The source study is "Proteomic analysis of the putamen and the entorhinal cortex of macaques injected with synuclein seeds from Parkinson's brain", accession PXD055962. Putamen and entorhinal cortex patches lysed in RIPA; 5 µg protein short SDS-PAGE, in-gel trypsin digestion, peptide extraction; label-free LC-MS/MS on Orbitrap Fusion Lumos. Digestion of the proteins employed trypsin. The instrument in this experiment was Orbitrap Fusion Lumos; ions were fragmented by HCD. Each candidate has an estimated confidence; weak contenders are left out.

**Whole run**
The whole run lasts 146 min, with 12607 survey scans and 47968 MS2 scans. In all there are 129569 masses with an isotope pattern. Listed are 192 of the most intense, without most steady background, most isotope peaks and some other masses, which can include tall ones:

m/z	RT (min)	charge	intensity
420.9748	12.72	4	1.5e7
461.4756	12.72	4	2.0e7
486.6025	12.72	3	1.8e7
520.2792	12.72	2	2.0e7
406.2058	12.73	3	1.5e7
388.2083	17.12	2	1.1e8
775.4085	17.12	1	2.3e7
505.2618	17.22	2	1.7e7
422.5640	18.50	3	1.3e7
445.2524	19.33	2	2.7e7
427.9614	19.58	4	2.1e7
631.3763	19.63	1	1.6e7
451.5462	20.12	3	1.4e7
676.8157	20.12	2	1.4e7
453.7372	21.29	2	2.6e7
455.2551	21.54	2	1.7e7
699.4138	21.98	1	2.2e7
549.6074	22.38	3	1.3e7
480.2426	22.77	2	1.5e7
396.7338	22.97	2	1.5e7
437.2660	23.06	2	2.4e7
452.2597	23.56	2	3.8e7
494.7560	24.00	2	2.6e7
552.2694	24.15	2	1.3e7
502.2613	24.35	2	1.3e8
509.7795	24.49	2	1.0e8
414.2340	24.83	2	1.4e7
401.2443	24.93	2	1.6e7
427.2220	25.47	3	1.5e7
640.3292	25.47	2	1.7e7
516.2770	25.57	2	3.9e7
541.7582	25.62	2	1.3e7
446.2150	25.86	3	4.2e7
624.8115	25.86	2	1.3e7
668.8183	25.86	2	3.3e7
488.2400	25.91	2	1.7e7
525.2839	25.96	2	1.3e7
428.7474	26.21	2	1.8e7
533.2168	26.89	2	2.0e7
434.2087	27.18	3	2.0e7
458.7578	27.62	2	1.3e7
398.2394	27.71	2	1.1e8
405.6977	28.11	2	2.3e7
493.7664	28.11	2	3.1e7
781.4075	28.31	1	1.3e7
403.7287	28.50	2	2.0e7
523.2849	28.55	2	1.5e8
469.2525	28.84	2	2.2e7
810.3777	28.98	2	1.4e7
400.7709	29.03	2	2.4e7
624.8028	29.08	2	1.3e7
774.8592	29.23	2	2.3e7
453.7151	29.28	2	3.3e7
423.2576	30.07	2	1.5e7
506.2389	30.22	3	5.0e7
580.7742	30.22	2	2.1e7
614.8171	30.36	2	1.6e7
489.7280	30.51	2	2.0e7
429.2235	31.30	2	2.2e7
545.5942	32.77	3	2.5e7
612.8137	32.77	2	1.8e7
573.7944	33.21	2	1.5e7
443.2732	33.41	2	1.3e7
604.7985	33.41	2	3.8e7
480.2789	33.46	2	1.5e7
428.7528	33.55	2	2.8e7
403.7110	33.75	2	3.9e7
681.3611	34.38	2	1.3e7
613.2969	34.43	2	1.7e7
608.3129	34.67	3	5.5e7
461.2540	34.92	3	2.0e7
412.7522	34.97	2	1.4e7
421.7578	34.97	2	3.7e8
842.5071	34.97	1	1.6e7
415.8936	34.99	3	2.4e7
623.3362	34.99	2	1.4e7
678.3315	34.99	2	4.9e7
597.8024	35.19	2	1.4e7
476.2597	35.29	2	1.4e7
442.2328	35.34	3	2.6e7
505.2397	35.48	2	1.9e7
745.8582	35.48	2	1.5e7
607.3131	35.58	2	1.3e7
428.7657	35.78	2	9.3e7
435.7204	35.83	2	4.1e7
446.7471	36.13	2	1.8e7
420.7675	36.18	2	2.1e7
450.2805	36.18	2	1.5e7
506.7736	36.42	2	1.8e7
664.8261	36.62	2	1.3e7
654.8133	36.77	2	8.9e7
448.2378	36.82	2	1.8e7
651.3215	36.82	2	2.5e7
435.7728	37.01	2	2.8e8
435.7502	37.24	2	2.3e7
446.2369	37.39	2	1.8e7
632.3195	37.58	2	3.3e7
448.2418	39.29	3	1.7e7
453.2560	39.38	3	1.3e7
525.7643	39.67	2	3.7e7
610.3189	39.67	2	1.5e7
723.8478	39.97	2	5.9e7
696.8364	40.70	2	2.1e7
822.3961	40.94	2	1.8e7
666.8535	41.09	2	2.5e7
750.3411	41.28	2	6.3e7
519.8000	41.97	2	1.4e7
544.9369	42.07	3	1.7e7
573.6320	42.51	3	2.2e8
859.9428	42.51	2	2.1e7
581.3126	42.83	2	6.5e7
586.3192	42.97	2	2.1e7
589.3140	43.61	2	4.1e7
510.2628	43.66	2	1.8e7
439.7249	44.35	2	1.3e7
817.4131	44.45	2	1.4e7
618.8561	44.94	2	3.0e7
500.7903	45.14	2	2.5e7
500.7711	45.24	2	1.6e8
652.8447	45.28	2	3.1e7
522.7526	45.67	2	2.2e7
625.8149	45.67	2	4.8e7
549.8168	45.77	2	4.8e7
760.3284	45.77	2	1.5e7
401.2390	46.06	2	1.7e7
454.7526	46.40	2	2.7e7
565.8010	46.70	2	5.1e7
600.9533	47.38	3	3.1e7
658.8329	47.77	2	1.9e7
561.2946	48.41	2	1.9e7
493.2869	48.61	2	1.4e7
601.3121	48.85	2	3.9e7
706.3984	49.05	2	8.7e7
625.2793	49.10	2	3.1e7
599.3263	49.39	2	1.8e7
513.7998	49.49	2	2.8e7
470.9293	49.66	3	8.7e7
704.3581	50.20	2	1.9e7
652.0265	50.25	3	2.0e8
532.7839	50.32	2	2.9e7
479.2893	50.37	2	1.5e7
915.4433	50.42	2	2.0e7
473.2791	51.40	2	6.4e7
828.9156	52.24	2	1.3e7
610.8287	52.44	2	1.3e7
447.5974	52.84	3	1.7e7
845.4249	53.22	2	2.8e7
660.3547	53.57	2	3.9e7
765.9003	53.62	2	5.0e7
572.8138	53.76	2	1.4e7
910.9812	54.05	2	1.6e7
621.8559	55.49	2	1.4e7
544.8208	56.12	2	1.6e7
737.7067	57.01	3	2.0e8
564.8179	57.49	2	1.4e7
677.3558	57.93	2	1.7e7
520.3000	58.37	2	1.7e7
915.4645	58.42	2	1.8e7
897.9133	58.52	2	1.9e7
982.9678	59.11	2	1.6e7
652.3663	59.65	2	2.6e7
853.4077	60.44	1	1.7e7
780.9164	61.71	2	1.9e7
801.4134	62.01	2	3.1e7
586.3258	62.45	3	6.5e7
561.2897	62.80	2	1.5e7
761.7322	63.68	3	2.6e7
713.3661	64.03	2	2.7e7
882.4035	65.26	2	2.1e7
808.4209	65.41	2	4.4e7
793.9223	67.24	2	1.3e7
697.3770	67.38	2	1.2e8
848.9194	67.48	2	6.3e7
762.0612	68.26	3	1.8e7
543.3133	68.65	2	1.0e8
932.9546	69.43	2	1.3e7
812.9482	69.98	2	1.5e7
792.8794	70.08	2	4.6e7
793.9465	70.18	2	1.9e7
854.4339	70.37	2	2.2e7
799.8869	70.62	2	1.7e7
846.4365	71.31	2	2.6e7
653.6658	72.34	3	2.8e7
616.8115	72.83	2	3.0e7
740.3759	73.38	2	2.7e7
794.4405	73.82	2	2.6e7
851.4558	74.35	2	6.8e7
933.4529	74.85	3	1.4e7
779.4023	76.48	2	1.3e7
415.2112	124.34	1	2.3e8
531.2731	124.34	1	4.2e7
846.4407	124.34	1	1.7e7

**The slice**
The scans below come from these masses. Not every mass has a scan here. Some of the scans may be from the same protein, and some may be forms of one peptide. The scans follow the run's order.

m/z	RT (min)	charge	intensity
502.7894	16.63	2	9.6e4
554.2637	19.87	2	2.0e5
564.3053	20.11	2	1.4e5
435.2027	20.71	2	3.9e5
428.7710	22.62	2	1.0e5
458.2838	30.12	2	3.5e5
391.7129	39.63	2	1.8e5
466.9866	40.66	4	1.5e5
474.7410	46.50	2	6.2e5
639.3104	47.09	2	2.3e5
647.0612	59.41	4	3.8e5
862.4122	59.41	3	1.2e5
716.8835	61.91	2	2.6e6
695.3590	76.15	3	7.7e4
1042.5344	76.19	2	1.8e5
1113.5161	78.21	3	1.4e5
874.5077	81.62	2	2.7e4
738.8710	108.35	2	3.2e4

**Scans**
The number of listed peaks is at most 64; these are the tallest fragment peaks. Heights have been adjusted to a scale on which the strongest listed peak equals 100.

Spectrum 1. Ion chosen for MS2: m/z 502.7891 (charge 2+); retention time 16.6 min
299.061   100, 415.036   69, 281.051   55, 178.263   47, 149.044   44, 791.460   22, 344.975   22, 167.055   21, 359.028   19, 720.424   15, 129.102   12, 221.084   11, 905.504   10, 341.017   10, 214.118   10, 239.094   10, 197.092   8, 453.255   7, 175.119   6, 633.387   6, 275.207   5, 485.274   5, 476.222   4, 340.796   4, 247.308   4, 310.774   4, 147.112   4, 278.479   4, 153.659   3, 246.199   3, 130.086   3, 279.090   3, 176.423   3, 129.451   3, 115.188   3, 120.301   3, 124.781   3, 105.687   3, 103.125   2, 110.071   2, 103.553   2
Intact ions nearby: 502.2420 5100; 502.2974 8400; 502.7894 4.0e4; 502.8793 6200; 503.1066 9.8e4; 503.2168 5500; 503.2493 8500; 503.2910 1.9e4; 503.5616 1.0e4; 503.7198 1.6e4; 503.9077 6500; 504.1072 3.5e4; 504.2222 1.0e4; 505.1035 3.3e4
Interpreted peaks: y1 (147.112), y2 (275.207), y6 (633.387), y7 (720.424), y8 (791.460), y9 (905.504), y9^2 (453.255), b2 (214.118), y1-H2O (129.102), y1-NH3 (130.086), b2-NH3 (197.092)
Interpretation: VNASASSLKK
Reliability: 0.99

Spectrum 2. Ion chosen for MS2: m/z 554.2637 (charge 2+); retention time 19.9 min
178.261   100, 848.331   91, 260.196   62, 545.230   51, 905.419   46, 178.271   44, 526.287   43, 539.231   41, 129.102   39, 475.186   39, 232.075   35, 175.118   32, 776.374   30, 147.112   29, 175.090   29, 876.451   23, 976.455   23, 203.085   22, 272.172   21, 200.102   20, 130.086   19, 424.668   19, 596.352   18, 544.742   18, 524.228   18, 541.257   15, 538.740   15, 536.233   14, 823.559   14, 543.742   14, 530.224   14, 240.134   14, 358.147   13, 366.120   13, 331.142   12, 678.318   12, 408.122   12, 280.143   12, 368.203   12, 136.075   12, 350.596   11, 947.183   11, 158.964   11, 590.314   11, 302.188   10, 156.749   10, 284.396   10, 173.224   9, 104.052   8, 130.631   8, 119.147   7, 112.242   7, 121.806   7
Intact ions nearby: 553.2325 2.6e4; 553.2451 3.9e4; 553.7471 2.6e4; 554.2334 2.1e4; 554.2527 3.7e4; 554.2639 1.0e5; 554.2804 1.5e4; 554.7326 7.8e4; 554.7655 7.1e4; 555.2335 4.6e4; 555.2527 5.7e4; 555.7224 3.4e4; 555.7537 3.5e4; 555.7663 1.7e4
Interpreted peaks: y1 (147.112), y2 (260.196), y5 (541.257), y6 (678.318), y8 (876.451), b2 (232.075), b3 (331.142), b8 (848.331), b8^2 (424.668), y1-H2O (129.102), y1-NH3 (130.086), y5-NH3 (524.228)
Interpretation: AC(cam)VVHGSDLK with a sodium ion in place of a proton (+21.982 Da) (unlocalised)
Reliability: 0.90

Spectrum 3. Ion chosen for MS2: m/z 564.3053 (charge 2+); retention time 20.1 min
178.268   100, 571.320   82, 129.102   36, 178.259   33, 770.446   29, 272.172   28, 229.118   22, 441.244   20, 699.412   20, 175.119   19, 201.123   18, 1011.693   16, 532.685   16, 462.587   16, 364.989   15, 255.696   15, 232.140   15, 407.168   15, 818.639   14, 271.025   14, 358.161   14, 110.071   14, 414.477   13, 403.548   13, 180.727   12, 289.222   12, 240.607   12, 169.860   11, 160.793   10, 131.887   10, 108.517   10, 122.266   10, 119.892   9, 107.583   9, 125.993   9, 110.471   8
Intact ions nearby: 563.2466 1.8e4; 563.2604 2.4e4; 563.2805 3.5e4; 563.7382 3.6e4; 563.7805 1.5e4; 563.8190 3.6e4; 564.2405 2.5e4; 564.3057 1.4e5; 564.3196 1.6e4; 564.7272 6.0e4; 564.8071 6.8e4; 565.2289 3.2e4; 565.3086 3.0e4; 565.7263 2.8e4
Interpreted peaks: y1 (175.119), y2 (232.140), y5 (571.320), y6 (699.412), y7 (770.446), b2 (229.118), b3 (358.161), y8-H2O^2 (441.244), a2 (201.123)
Interpretation: VEEAKPLEGR
Reliability: 0.99

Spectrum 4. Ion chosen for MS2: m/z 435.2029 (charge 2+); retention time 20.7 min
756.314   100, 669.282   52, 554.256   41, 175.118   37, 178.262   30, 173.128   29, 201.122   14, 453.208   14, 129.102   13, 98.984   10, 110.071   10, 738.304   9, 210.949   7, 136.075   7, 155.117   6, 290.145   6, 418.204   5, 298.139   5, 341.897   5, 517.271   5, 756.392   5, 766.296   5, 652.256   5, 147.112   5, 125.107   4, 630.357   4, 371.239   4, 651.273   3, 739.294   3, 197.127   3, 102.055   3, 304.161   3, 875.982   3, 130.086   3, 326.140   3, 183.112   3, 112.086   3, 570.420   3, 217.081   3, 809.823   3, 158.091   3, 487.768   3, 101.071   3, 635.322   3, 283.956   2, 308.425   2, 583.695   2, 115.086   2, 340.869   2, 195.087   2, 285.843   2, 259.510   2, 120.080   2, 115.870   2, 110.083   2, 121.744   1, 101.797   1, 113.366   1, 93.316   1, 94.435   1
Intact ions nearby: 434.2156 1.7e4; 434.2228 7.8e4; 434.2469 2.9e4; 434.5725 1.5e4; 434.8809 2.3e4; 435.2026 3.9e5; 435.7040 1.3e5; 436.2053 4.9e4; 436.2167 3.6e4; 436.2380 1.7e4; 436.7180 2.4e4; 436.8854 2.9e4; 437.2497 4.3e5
Interpreted peaks: y1 (175.118), y2 (290.145), y3 (453.208), y4 (554.256), y5 (669.282), y6 (756.314), b2 (201.122), y1-NH3 (158.091), y5-H2O (651.273), y5-NH3 (652.256), y5-H2O^2 (326.140), y6-H2O (738.304), y6-NH3 (739.294), b2-H2O (183.112), b3-H2O (298.139), a2 (173.128), int(DT) (217.081), imm. R-NH3 (112.086), imm. Y (136.075)
Interpretation: LSDTYDR
Reliability: 0.99

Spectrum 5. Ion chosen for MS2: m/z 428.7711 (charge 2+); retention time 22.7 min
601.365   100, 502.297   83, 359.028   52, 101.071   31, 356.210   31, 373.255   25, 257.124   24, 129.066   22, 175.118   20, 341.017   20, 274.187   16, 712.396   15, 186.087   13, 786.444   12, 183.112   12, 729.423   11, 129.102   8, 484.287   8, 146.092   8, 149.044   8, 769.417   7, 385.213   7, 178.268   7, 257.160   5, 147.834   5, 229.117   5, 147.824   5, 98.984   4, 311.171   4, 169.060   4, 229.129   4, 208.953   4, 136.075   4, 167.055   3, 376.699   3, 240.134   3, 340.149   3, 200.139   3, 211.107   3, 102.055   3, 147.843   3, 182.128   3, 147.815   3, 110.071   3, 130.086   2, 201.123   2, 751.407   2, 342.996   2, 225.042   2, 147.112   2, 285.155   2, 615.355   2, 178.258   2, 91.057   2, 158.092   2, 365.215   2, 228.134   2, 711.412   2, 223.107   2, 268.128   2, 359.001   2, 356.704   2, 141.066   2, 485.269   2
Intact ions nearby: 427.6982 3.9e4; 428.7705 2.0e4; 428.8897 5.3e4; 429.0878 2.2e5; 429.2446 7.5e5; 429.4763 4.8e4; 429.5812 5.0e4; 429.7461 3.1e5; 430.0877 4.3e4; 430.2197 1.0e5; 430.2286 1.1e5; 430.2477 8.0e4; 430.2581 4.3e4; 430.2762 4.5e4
Interpreted peaks: y1 (175.118), y2 (274.187), y3 (373.255), y4 (502.297), y5 (601.365), b4 (484.287), y1-NH3 (158.092), y2-NH3 (257.160), y4-NH3 (485.269), imm. E (102.055)
Interpretation: VRVEVVR
Reliability: 0.99

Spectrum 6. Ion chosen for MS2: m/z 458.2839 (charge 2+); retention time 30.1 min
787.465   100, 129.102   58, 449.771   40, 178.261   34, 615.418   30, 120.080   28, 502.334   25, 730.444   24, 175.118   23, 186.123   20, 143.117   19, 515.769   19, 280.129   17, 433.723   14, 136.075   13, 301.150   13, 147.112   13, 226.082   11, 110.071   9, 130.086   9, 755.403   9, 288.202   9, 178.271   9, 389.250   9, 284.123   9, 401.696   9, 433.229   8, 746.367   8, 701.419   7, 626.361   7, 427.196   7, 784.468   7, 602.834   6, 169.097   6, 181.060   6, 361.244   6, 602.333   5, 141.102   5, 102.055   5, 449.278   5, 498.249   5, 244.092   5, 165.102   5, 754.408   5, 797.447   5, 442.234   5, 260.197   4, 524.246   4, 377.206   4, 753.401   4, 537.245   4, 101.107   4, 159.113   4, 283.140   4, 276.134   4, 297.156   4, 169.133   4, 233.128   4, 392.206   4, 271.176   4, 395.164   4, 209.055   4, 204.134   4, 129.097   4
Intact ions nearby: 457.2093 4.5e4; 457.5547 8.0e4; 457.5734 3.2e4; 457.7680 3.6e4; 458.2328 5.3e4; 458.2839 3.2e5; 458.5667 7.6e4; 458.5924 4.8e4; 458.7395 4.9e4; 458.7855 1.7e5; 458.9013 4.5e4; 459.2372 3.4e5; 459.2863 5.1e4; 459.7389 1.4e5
Interpreted peaks: y1 (175.118), y2 (288.202), y3 (389.250), y4 (502.334), y5 (615.418), y6 (730.444), y7 (787.465), b2 (186.123), b3 (301.150), y2-NH3 (271.176), b2-NH3 (169.097), b3-H2O (283.140), b3-NH3 (284.123), a1 (101.107), precursor-H2O^2 (449.278), precursor-NH3^2 (449.771)
Interpretation: KGDILTIR
Reliability: 0.99

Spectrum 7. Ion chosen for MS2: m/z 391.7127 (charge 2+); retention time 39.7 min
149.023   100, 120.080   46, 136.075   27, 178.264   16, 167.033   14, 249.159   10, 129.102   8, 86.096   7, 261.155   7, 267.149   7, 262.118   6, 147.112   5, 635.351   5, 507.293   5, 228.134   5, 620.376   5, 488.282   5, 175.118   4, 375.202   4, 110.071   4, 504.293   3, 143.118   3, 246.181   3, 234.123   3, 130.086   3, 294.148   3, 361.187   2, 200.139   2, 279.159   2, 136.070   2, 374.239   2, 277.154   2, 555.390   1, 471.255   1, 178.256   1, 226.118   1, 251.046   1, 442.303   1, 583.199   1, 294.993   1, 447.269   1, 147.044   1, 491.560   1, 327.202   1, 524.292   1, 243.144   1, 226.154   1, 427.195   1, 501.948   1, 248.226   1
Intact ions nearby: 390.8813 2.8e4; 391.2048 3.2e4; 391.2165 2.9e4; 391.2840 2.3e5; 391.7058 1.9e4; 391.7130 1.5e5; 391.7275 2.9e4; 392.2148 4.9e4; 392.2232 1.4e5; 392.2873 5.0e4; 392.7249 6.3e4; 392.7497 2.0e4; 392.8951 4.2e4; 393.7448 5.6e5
Interpreted peaks: -
Interpretation: no reliable match

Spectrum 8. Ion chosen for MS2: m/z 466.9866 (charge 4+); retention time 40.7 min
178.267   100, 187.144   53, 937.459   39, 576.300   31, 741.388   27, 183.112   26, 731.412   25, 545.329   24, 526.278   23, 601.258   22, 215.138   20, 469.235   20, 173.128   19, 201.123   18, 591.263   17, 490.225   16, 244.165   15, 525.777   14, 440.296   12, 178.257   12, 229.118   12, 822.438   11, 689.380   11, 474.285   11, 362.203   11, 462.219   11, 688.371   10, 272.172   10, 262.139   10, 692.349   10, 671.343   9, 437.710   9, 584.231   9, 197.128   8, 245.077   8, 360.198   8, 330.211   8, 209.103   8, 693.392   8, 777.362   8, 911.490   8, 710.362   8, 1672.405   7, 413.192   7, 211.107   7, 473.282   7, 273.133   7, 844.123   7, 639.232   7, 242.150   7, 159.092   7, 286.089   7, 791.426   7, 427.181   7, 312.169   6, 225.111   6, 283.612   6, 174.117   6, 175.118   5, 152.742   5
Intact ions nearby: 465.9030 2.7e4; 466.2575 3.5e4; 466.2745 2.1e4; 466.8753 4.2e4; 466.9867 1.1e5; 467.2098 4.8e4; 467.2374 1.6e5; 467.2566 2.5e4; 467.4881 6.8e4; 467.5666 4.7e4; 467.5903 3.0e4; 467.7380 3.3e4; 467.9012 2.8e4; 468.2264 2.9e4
Interpreted peaks: y6 (693.392), y7 (822.438), y8 (937.459), y8^2 (469.235), y9^2 (525.777), y10^2 (576.300), b5 (601.258), y2-NH3 (201.123), b5-NH3 (584.231)
Interpretation: NKDDQITLDEFKEAAK
Reliability: 0.90

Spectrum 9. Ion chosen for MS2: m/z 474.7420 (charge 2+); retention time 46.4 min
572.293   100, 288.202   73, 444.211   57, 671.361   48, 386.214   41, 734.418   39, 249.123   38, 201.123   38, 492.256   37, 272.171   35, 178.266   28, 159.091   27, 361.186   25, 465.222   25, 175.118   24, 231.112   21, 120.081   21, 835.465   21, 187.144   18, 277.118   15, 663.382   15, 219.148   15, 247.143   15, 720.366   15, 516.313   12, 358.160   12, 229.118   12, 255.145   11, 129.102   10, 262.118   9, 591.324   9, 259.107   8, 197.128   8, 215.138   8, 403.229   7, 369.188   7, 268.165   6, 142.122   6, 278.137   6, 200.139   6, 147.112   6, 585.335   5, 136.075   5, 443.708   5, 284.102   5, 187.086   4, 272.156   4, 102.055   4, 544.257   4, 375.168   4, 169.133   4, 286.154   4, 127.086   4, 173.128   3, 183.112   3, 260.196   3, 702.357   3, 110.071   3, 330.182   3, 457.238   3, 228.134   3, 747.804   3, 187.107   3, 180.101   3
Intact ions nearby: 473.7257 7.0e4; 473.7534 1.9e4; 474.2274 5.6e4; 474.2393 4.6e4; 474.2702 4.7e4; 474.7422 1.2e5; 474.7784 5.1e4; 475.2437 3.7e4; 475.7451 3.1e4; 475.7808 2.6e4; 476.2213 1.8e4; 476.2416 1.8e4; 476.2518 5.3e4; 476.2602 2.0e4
Interpreted peaks: y1 (175.118), y2 (272.171), y3 (386.214), y4 (572.293), y5 (671.361), b2 (277.118), y2-NH3 (255.145), y3-NH3 (369.188), y4-NH3^2 (278.137), b2-H2O (259.107), b4-H2O (544.257), a1 (102.055), a2 (249.123), imm. F (120.081), imm. W (159.091)
Interpretation: EFVWNPR selected as M+1
Reliability: 0.90
Looks chimeric with: DLEVPGYR, 2+, precursor 474.74. Ions: b2 (229.118), b3 (358.160), y4 (492.256), y5 (591.324), y6 (720.366)

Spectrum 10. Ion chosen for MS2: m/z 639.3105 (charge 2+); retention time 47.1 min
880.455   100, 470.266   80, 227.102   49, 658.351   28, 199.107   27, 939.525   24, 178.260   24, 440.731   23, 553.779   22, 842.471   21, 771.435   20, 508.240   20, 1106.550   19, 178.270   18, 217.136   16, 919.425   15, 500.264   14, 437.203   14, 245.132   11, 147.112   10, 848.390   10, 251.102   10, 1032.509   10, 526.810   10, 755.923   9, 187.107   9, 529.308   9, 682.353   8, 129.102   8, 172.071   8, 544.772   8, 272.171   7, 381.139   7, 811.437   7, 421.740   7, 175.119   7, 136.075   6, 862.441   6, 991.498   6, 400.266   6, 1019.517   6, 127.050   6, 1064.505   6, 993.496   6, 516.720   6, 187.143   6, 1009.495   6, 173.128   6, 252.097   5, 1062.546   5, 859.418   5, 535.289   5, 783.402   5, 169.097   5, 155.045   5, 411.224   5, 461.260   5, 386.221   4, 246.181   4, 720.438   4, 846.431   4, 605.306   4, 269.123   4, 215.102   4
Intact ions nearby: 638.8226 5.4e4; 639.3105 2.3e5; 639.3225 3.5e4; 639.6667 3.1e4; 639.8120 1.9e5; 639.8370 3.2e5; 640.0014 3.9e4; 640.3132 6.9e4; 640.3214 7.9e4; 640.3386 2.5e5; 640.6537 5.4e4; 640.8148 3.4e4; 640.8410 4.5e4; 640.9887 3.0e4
Interpreted peaks: y1 (147.112), y4 (535.289), y5 (682.353), y6 (783.402), y7 (880.455), y7^2 (440.731), y8 (1009.495), y9 (1106.550), y9^2 (553.779), b2 (172.071), b3 (269.123), y1-H2O (129.102), y7-H2O (862.441), y9-H2O^2 (544.772), b2-NH3 (155.045), b3-NH3 (252.097), b4-NH3 (381.139)
Interpretation: GNPEPTFTWTK
Reliability: 0.99
Looks chimeric with: MLLADQGQSWK, 2+, precursor 638.82. Ions: b2 (245.132), y5 (605.306), y7 (848.390), y8 (919.425), y9 (1032.509)

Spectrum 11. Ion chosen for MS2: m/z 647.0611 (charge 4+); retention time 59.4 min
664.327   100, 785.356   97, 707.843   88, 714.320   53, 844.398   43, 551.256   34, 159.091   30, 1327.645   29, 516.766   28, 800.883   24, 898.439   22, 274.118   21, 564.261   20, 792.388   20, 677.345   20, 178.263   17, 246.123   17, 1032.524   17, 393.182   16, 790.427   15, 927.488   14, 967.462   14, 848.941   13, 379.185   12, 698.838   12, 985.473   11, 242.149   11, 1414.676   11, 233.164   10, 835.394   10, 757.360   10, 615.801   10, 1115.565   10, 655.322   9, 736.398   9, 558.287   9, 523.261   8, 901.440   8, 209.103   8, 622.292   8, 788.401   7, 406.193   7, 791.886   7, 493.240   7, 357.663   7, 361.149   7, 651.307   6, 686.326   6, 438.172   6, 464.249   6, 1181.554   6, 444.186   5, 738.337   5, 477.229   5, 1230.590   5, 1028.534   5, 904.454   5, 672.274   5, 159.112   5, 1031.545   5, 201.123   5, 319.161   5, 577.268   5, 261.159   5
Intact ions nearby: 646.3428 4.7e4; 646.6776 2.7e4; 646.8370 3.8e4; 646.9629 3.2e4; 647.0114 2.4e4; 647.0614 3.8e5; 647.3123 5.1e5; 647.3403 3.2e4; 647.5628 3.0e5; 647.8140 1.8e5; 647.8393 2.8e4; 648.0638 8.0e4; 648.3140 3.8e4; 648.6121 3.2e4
Interpreted peaks: y3 (319.161), y4 (406.193), y5 (477.229), y6 (564.261), y7 (677.345), y8 (790.427), y9 (927.488), y9^2 (464.249), y10 (1028.534), y11 (1115.565), y11^2 (558.287), y12 (1230.590), y12^2 (615.801), y13 (1327.645), y13^2 (664.327), y14 (1414.676), y14^2 (707.843), y15^2 (800.883), y16^2 (844.398), b2 (209.103), b5 (438.172), b6 (551.256), b7 (714.320), b7^2 (357.663), b8 (785.356), b8^2 (393.182), b9 (898.439), b10 (985.473), b10^2 (493.240), y6-NH3^2 (274.118), y13-H2O^2 (655.322), y14-H2O^2 (698.838), y16-H2O^2 (835.394), b10-H2O (967.462), a6 (523.261), a7 (686.326), a8 (757.360), int(IS) (201.123), int(SWS) (361.149), int(PDSTHL) (651.307), imm. W (159.091)
Interpretation: AHDGGIYAISWSPDSTHLLSASGDK
Reliability: 0.99

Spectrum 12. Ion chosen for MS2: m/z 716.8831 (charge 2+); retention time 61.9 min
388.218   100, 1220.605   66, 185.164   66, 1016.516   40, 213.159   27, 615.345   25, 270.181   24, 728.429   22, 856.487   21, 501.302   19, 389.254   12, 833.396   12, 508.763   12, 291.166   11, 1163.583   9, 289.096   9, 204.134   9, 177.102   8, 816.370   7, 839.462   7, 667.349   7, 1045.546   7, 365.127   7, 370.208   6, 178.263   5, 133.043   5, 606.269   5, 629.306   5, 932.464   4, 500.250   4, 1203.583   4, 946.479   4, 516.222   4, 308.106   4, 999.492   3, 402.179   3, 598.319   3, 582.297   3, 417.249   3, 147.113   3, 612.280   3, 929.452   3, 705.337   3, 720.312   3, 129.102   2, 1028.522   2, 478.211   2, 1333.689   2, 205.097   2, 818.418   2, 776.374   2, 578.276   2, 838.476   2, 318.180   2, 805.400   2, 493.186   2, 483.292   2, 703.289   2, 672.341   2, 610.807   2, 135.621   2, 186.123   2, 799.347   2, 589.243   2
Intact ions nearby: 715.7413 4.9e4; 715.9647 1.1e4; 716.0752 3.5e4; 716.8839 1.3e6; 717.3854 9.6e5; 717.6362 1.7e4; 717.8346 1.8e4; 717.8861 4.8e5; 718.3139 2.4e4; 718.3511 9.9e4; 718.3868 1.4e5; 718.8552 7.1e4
Interpreted peaks: y1 (147.113), y2 (204.134), y3 (291.166), y4 (388.218), y5 (501.302), y6 (615.345), y7 (728.429), y8 (856.487), y9 (1016.516), y9^2 (508.763), y10 (1163.583), y10^2 (582.297), y11 (1220.605), y11^2 (610.807), y12 (1333.689), y12^2 (667.349), b2 (213.159), b3 (270.181), b4 (417.249), b6 (705.337), b7 (818.418), b8 (932.464), b9 (1045.546), y1-H2O (129.102), y2-H2O (186.123), y4-H2O (370.208), y5-H2O (483.292), y6-NH3 (598.319), y8-H2O (838.476), y8-NH3 (839.462), y9-NH3 (999.492), y9-NH3^2 (500.250), y11-NH3 (1203.583), b9-NH3 (1028.522), a2 (185.164), a4 (389.254), int(GF-CO) (177.102), int(GF) (205.097), int(C(cam)Q) (289.096), int(FC(cam)) (308.106), int(LGF) (318.180), int(GFC(cam)) (365.127), int(C(cam)QL) (402.179), int(LGFC(cam)) (478.211), int(GFC(cam)Q) (493.186), int(C(cam)QLN) (516.222), imm. C(cam) (133.043)
Interpretation: VLGFC(cam)QLNLPSGK
Reliability: 0.99

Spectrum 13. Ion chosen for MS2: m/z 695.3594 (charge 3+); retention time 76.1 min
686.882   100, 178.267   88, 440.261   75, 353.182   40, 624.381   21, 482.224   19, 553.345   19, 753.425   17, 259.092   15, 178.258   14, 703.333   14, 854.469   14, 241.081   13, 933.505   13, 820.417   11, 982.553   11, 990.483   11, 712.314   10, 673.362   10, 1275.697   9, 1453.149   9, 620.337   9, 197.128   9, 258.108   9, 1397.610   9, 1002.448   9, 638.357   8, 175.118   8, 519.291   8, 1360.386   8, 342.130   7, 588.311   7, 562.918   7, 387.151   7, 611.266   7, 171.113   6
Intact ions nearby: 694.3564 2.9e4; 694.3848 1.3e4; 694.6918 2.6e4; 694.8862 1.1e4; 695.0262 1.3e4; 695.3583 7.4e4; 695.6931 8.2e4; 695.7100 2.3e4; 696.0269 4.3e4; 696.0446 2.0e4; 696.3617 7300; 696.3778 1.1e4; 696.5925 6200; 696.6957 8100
Interpreted peaks: y1 (175.118), y4 (440.261), y5 (553.345), y6 (624.381), y7 (753.425), y8 (854.469), y13 (1275.697), y13^2 (638.357), y14^2 (686.882), b3 (353.182), b4 (482.224), b5 (611.266), b6 (712.314), b10-H2O (1002.448), a2 (197.128), int(EE-H2O) (241.081), int(QE) (258.108), int(EE) (259.092), int(QEE) (387.151), int(PPGGPL) (519.291)
Interpretation: (pyro)-QLQEETPPGGPLTEALPPAR
Reliability: 0.99

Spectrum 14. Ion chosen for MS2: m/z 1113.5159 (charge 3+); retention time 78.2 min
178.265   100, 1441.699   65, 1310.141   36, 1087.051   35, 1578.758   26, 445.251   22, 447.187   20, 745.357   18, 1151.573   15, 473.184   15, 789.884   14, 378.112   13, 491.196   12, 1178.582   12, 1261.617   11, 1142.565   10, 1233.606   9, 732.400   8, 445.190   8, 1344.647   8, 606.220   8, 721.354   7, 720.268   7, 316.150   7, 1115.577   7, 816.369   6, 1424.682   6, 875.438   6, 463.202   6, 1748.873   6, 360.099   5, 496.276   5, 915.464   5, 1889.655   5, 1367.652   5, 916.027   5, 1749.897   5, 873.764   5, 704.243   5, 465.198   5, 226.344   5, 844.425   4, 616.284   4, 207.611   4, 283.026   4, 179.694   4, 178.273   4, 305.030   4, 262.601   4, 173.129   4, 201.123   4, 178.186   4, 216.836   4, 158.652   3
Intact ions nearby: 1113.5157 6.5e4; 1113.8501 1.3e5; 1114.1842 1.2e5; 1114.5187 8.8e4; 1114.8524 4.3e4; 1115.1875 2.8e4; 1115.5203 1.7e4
Interpreted peaks: y4 (445.251), y8 (745.357), y9 (844.425), y10 (915.464), y12 (1115.577), y15 (1344.647), y16 (1441.699), y16^2 (721.354), y17 (1578.758), y17^2 (789.884), y19 (1748.873), y23^2 (1087.051), y24^2 (1151.573), y26^2 (1261.617), y27^2 (1310.141), y29^2 (1424.682), b3 (378.112), b4 (491.196), b5 (606.220), b6 (720.268), y24-H2O^2 (1142.565), b3-H2O (360.099), b4-H2O (473.184), a4 (463.202), int(SI-CO) (173.129), int(SI) (201.123), int(SID) (316.150), int(PGYE) (447.187), int(PEVVA) (496.276)
Interpretation: C(pyrocam)FSIDNPGYEPEVVAVHPGGDTVAVGGADGNVR
Reliability: 0.70

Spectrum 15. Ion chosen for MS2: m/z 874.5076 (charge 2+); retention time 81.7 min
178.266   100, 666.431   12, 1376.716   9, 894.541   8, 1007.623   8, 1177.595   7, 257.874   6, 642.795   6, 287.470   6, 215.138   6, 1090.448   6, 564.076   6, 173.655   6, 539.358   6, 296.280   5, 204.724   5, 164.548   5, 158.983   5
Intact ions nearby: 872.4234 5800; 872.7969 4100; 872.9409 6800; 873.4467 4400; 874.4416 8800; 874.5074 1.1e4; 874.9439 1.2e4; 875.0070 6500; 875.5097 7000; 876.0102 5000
Interpreted peaks: y6 (666.431), y8 (894.541), y9 (1007.623)
Interpretation: LVTSGPWLEVPPIALR
Reliability: 0.60

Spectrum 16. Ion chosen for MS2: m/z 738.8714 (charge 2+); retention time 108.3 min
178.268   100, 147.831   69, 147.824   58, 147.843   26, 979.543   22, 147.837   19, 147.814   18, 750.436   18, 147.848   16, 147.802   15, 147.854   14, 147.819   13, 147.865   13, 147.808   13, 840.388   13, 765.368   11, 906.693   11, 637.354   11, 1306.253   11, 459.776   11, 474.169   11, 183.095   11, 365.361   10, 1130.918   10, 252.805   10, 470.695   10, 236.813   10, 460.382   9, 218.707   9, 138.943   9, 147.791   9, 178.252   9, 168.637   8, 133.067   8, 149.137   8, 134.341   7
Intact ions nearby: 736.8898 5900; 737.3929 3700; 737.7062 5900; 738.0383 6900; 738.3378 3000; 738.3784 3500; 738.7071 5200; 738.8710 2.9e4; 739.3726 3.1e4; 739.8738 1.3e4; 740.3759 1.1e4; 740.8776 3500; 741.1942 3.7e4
Interpreted peaks: y6 (637.354), y7 (750.436), b7 (840.388)
Interpretation: DYFGPFLTSSKSK
Reliability: 0.60

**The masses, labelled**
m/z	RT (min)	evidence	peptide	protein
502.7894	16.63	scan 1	VNASASSLKK	FSCN1
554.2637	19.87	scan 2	AC(cam)VVHGSDLK with a sodium ion in place of a proton (+21.982 Da) (unlocalised)	ATP1A2
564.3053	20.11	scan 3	VEEAKPLEGR	CHL1
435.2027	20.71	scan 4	LSDTYDR	PBLD
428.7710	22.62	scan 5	VRVEVVR	PADI2
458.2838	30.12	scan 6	KGDILTIR	PMP2
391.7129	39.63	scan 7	unknown	-
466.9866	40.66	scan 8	NKDDQITLDEFKEAAK	Visinin-like protein 1 (A0A096N8T0)
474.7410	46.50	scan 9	EFVWNPR selected as M+1	ATP1B2
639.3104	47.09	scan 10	GNPEPTFTWTK	CHL1
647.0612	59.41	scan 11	AHDGGIYAISWSPDSTHLLSASGDK	WDR1
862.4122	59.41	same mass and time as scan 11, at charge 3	AHDGGIYAISWSPDSTHLLSASGDK	WDR1
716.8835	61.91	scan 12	VLGFC(cam)QLNLPSGK	ATP1A2
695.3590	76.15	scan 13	(pyro)-QLQEETPPGGPLTEALPPAR	NDUFB9
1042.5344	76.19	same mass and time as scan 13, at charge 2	(pyro)-QLQEETPPGGPLTEALPPAR	NDUFB9
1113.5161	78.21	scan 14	C(pyrocam)FSIDNPGYEPEVVAVHPGGDTVAVGGADGNVR (uncertain)	WDR1, if the peptide is right
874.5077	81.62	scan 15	LVTSGPWLEVPPIALR (uncertain)	TECPR1, if the peptide is right
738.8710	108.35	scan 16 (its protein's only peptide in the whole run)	DYFGPFLTSSKSK (uncertain)	PTCHD3, if the peptide is right (rests on one peptide)

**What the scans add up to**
- Scans 2 and 12: 2 peptides of Sodium/potassium-transporting ATPase subunit alpha (ATP1A2, A0A096ML67, Papio anubis). These scans cover residues 549-561 and 659-668 of its 1061 residues.
- Scans 3 and 10: 2 peptides of Neural cell adhesion molecule L1-like protein (CHL1, A0A096N2A7, Papio anubis). These scans cover residues 61-71 and 476-485 of its 1225 residues.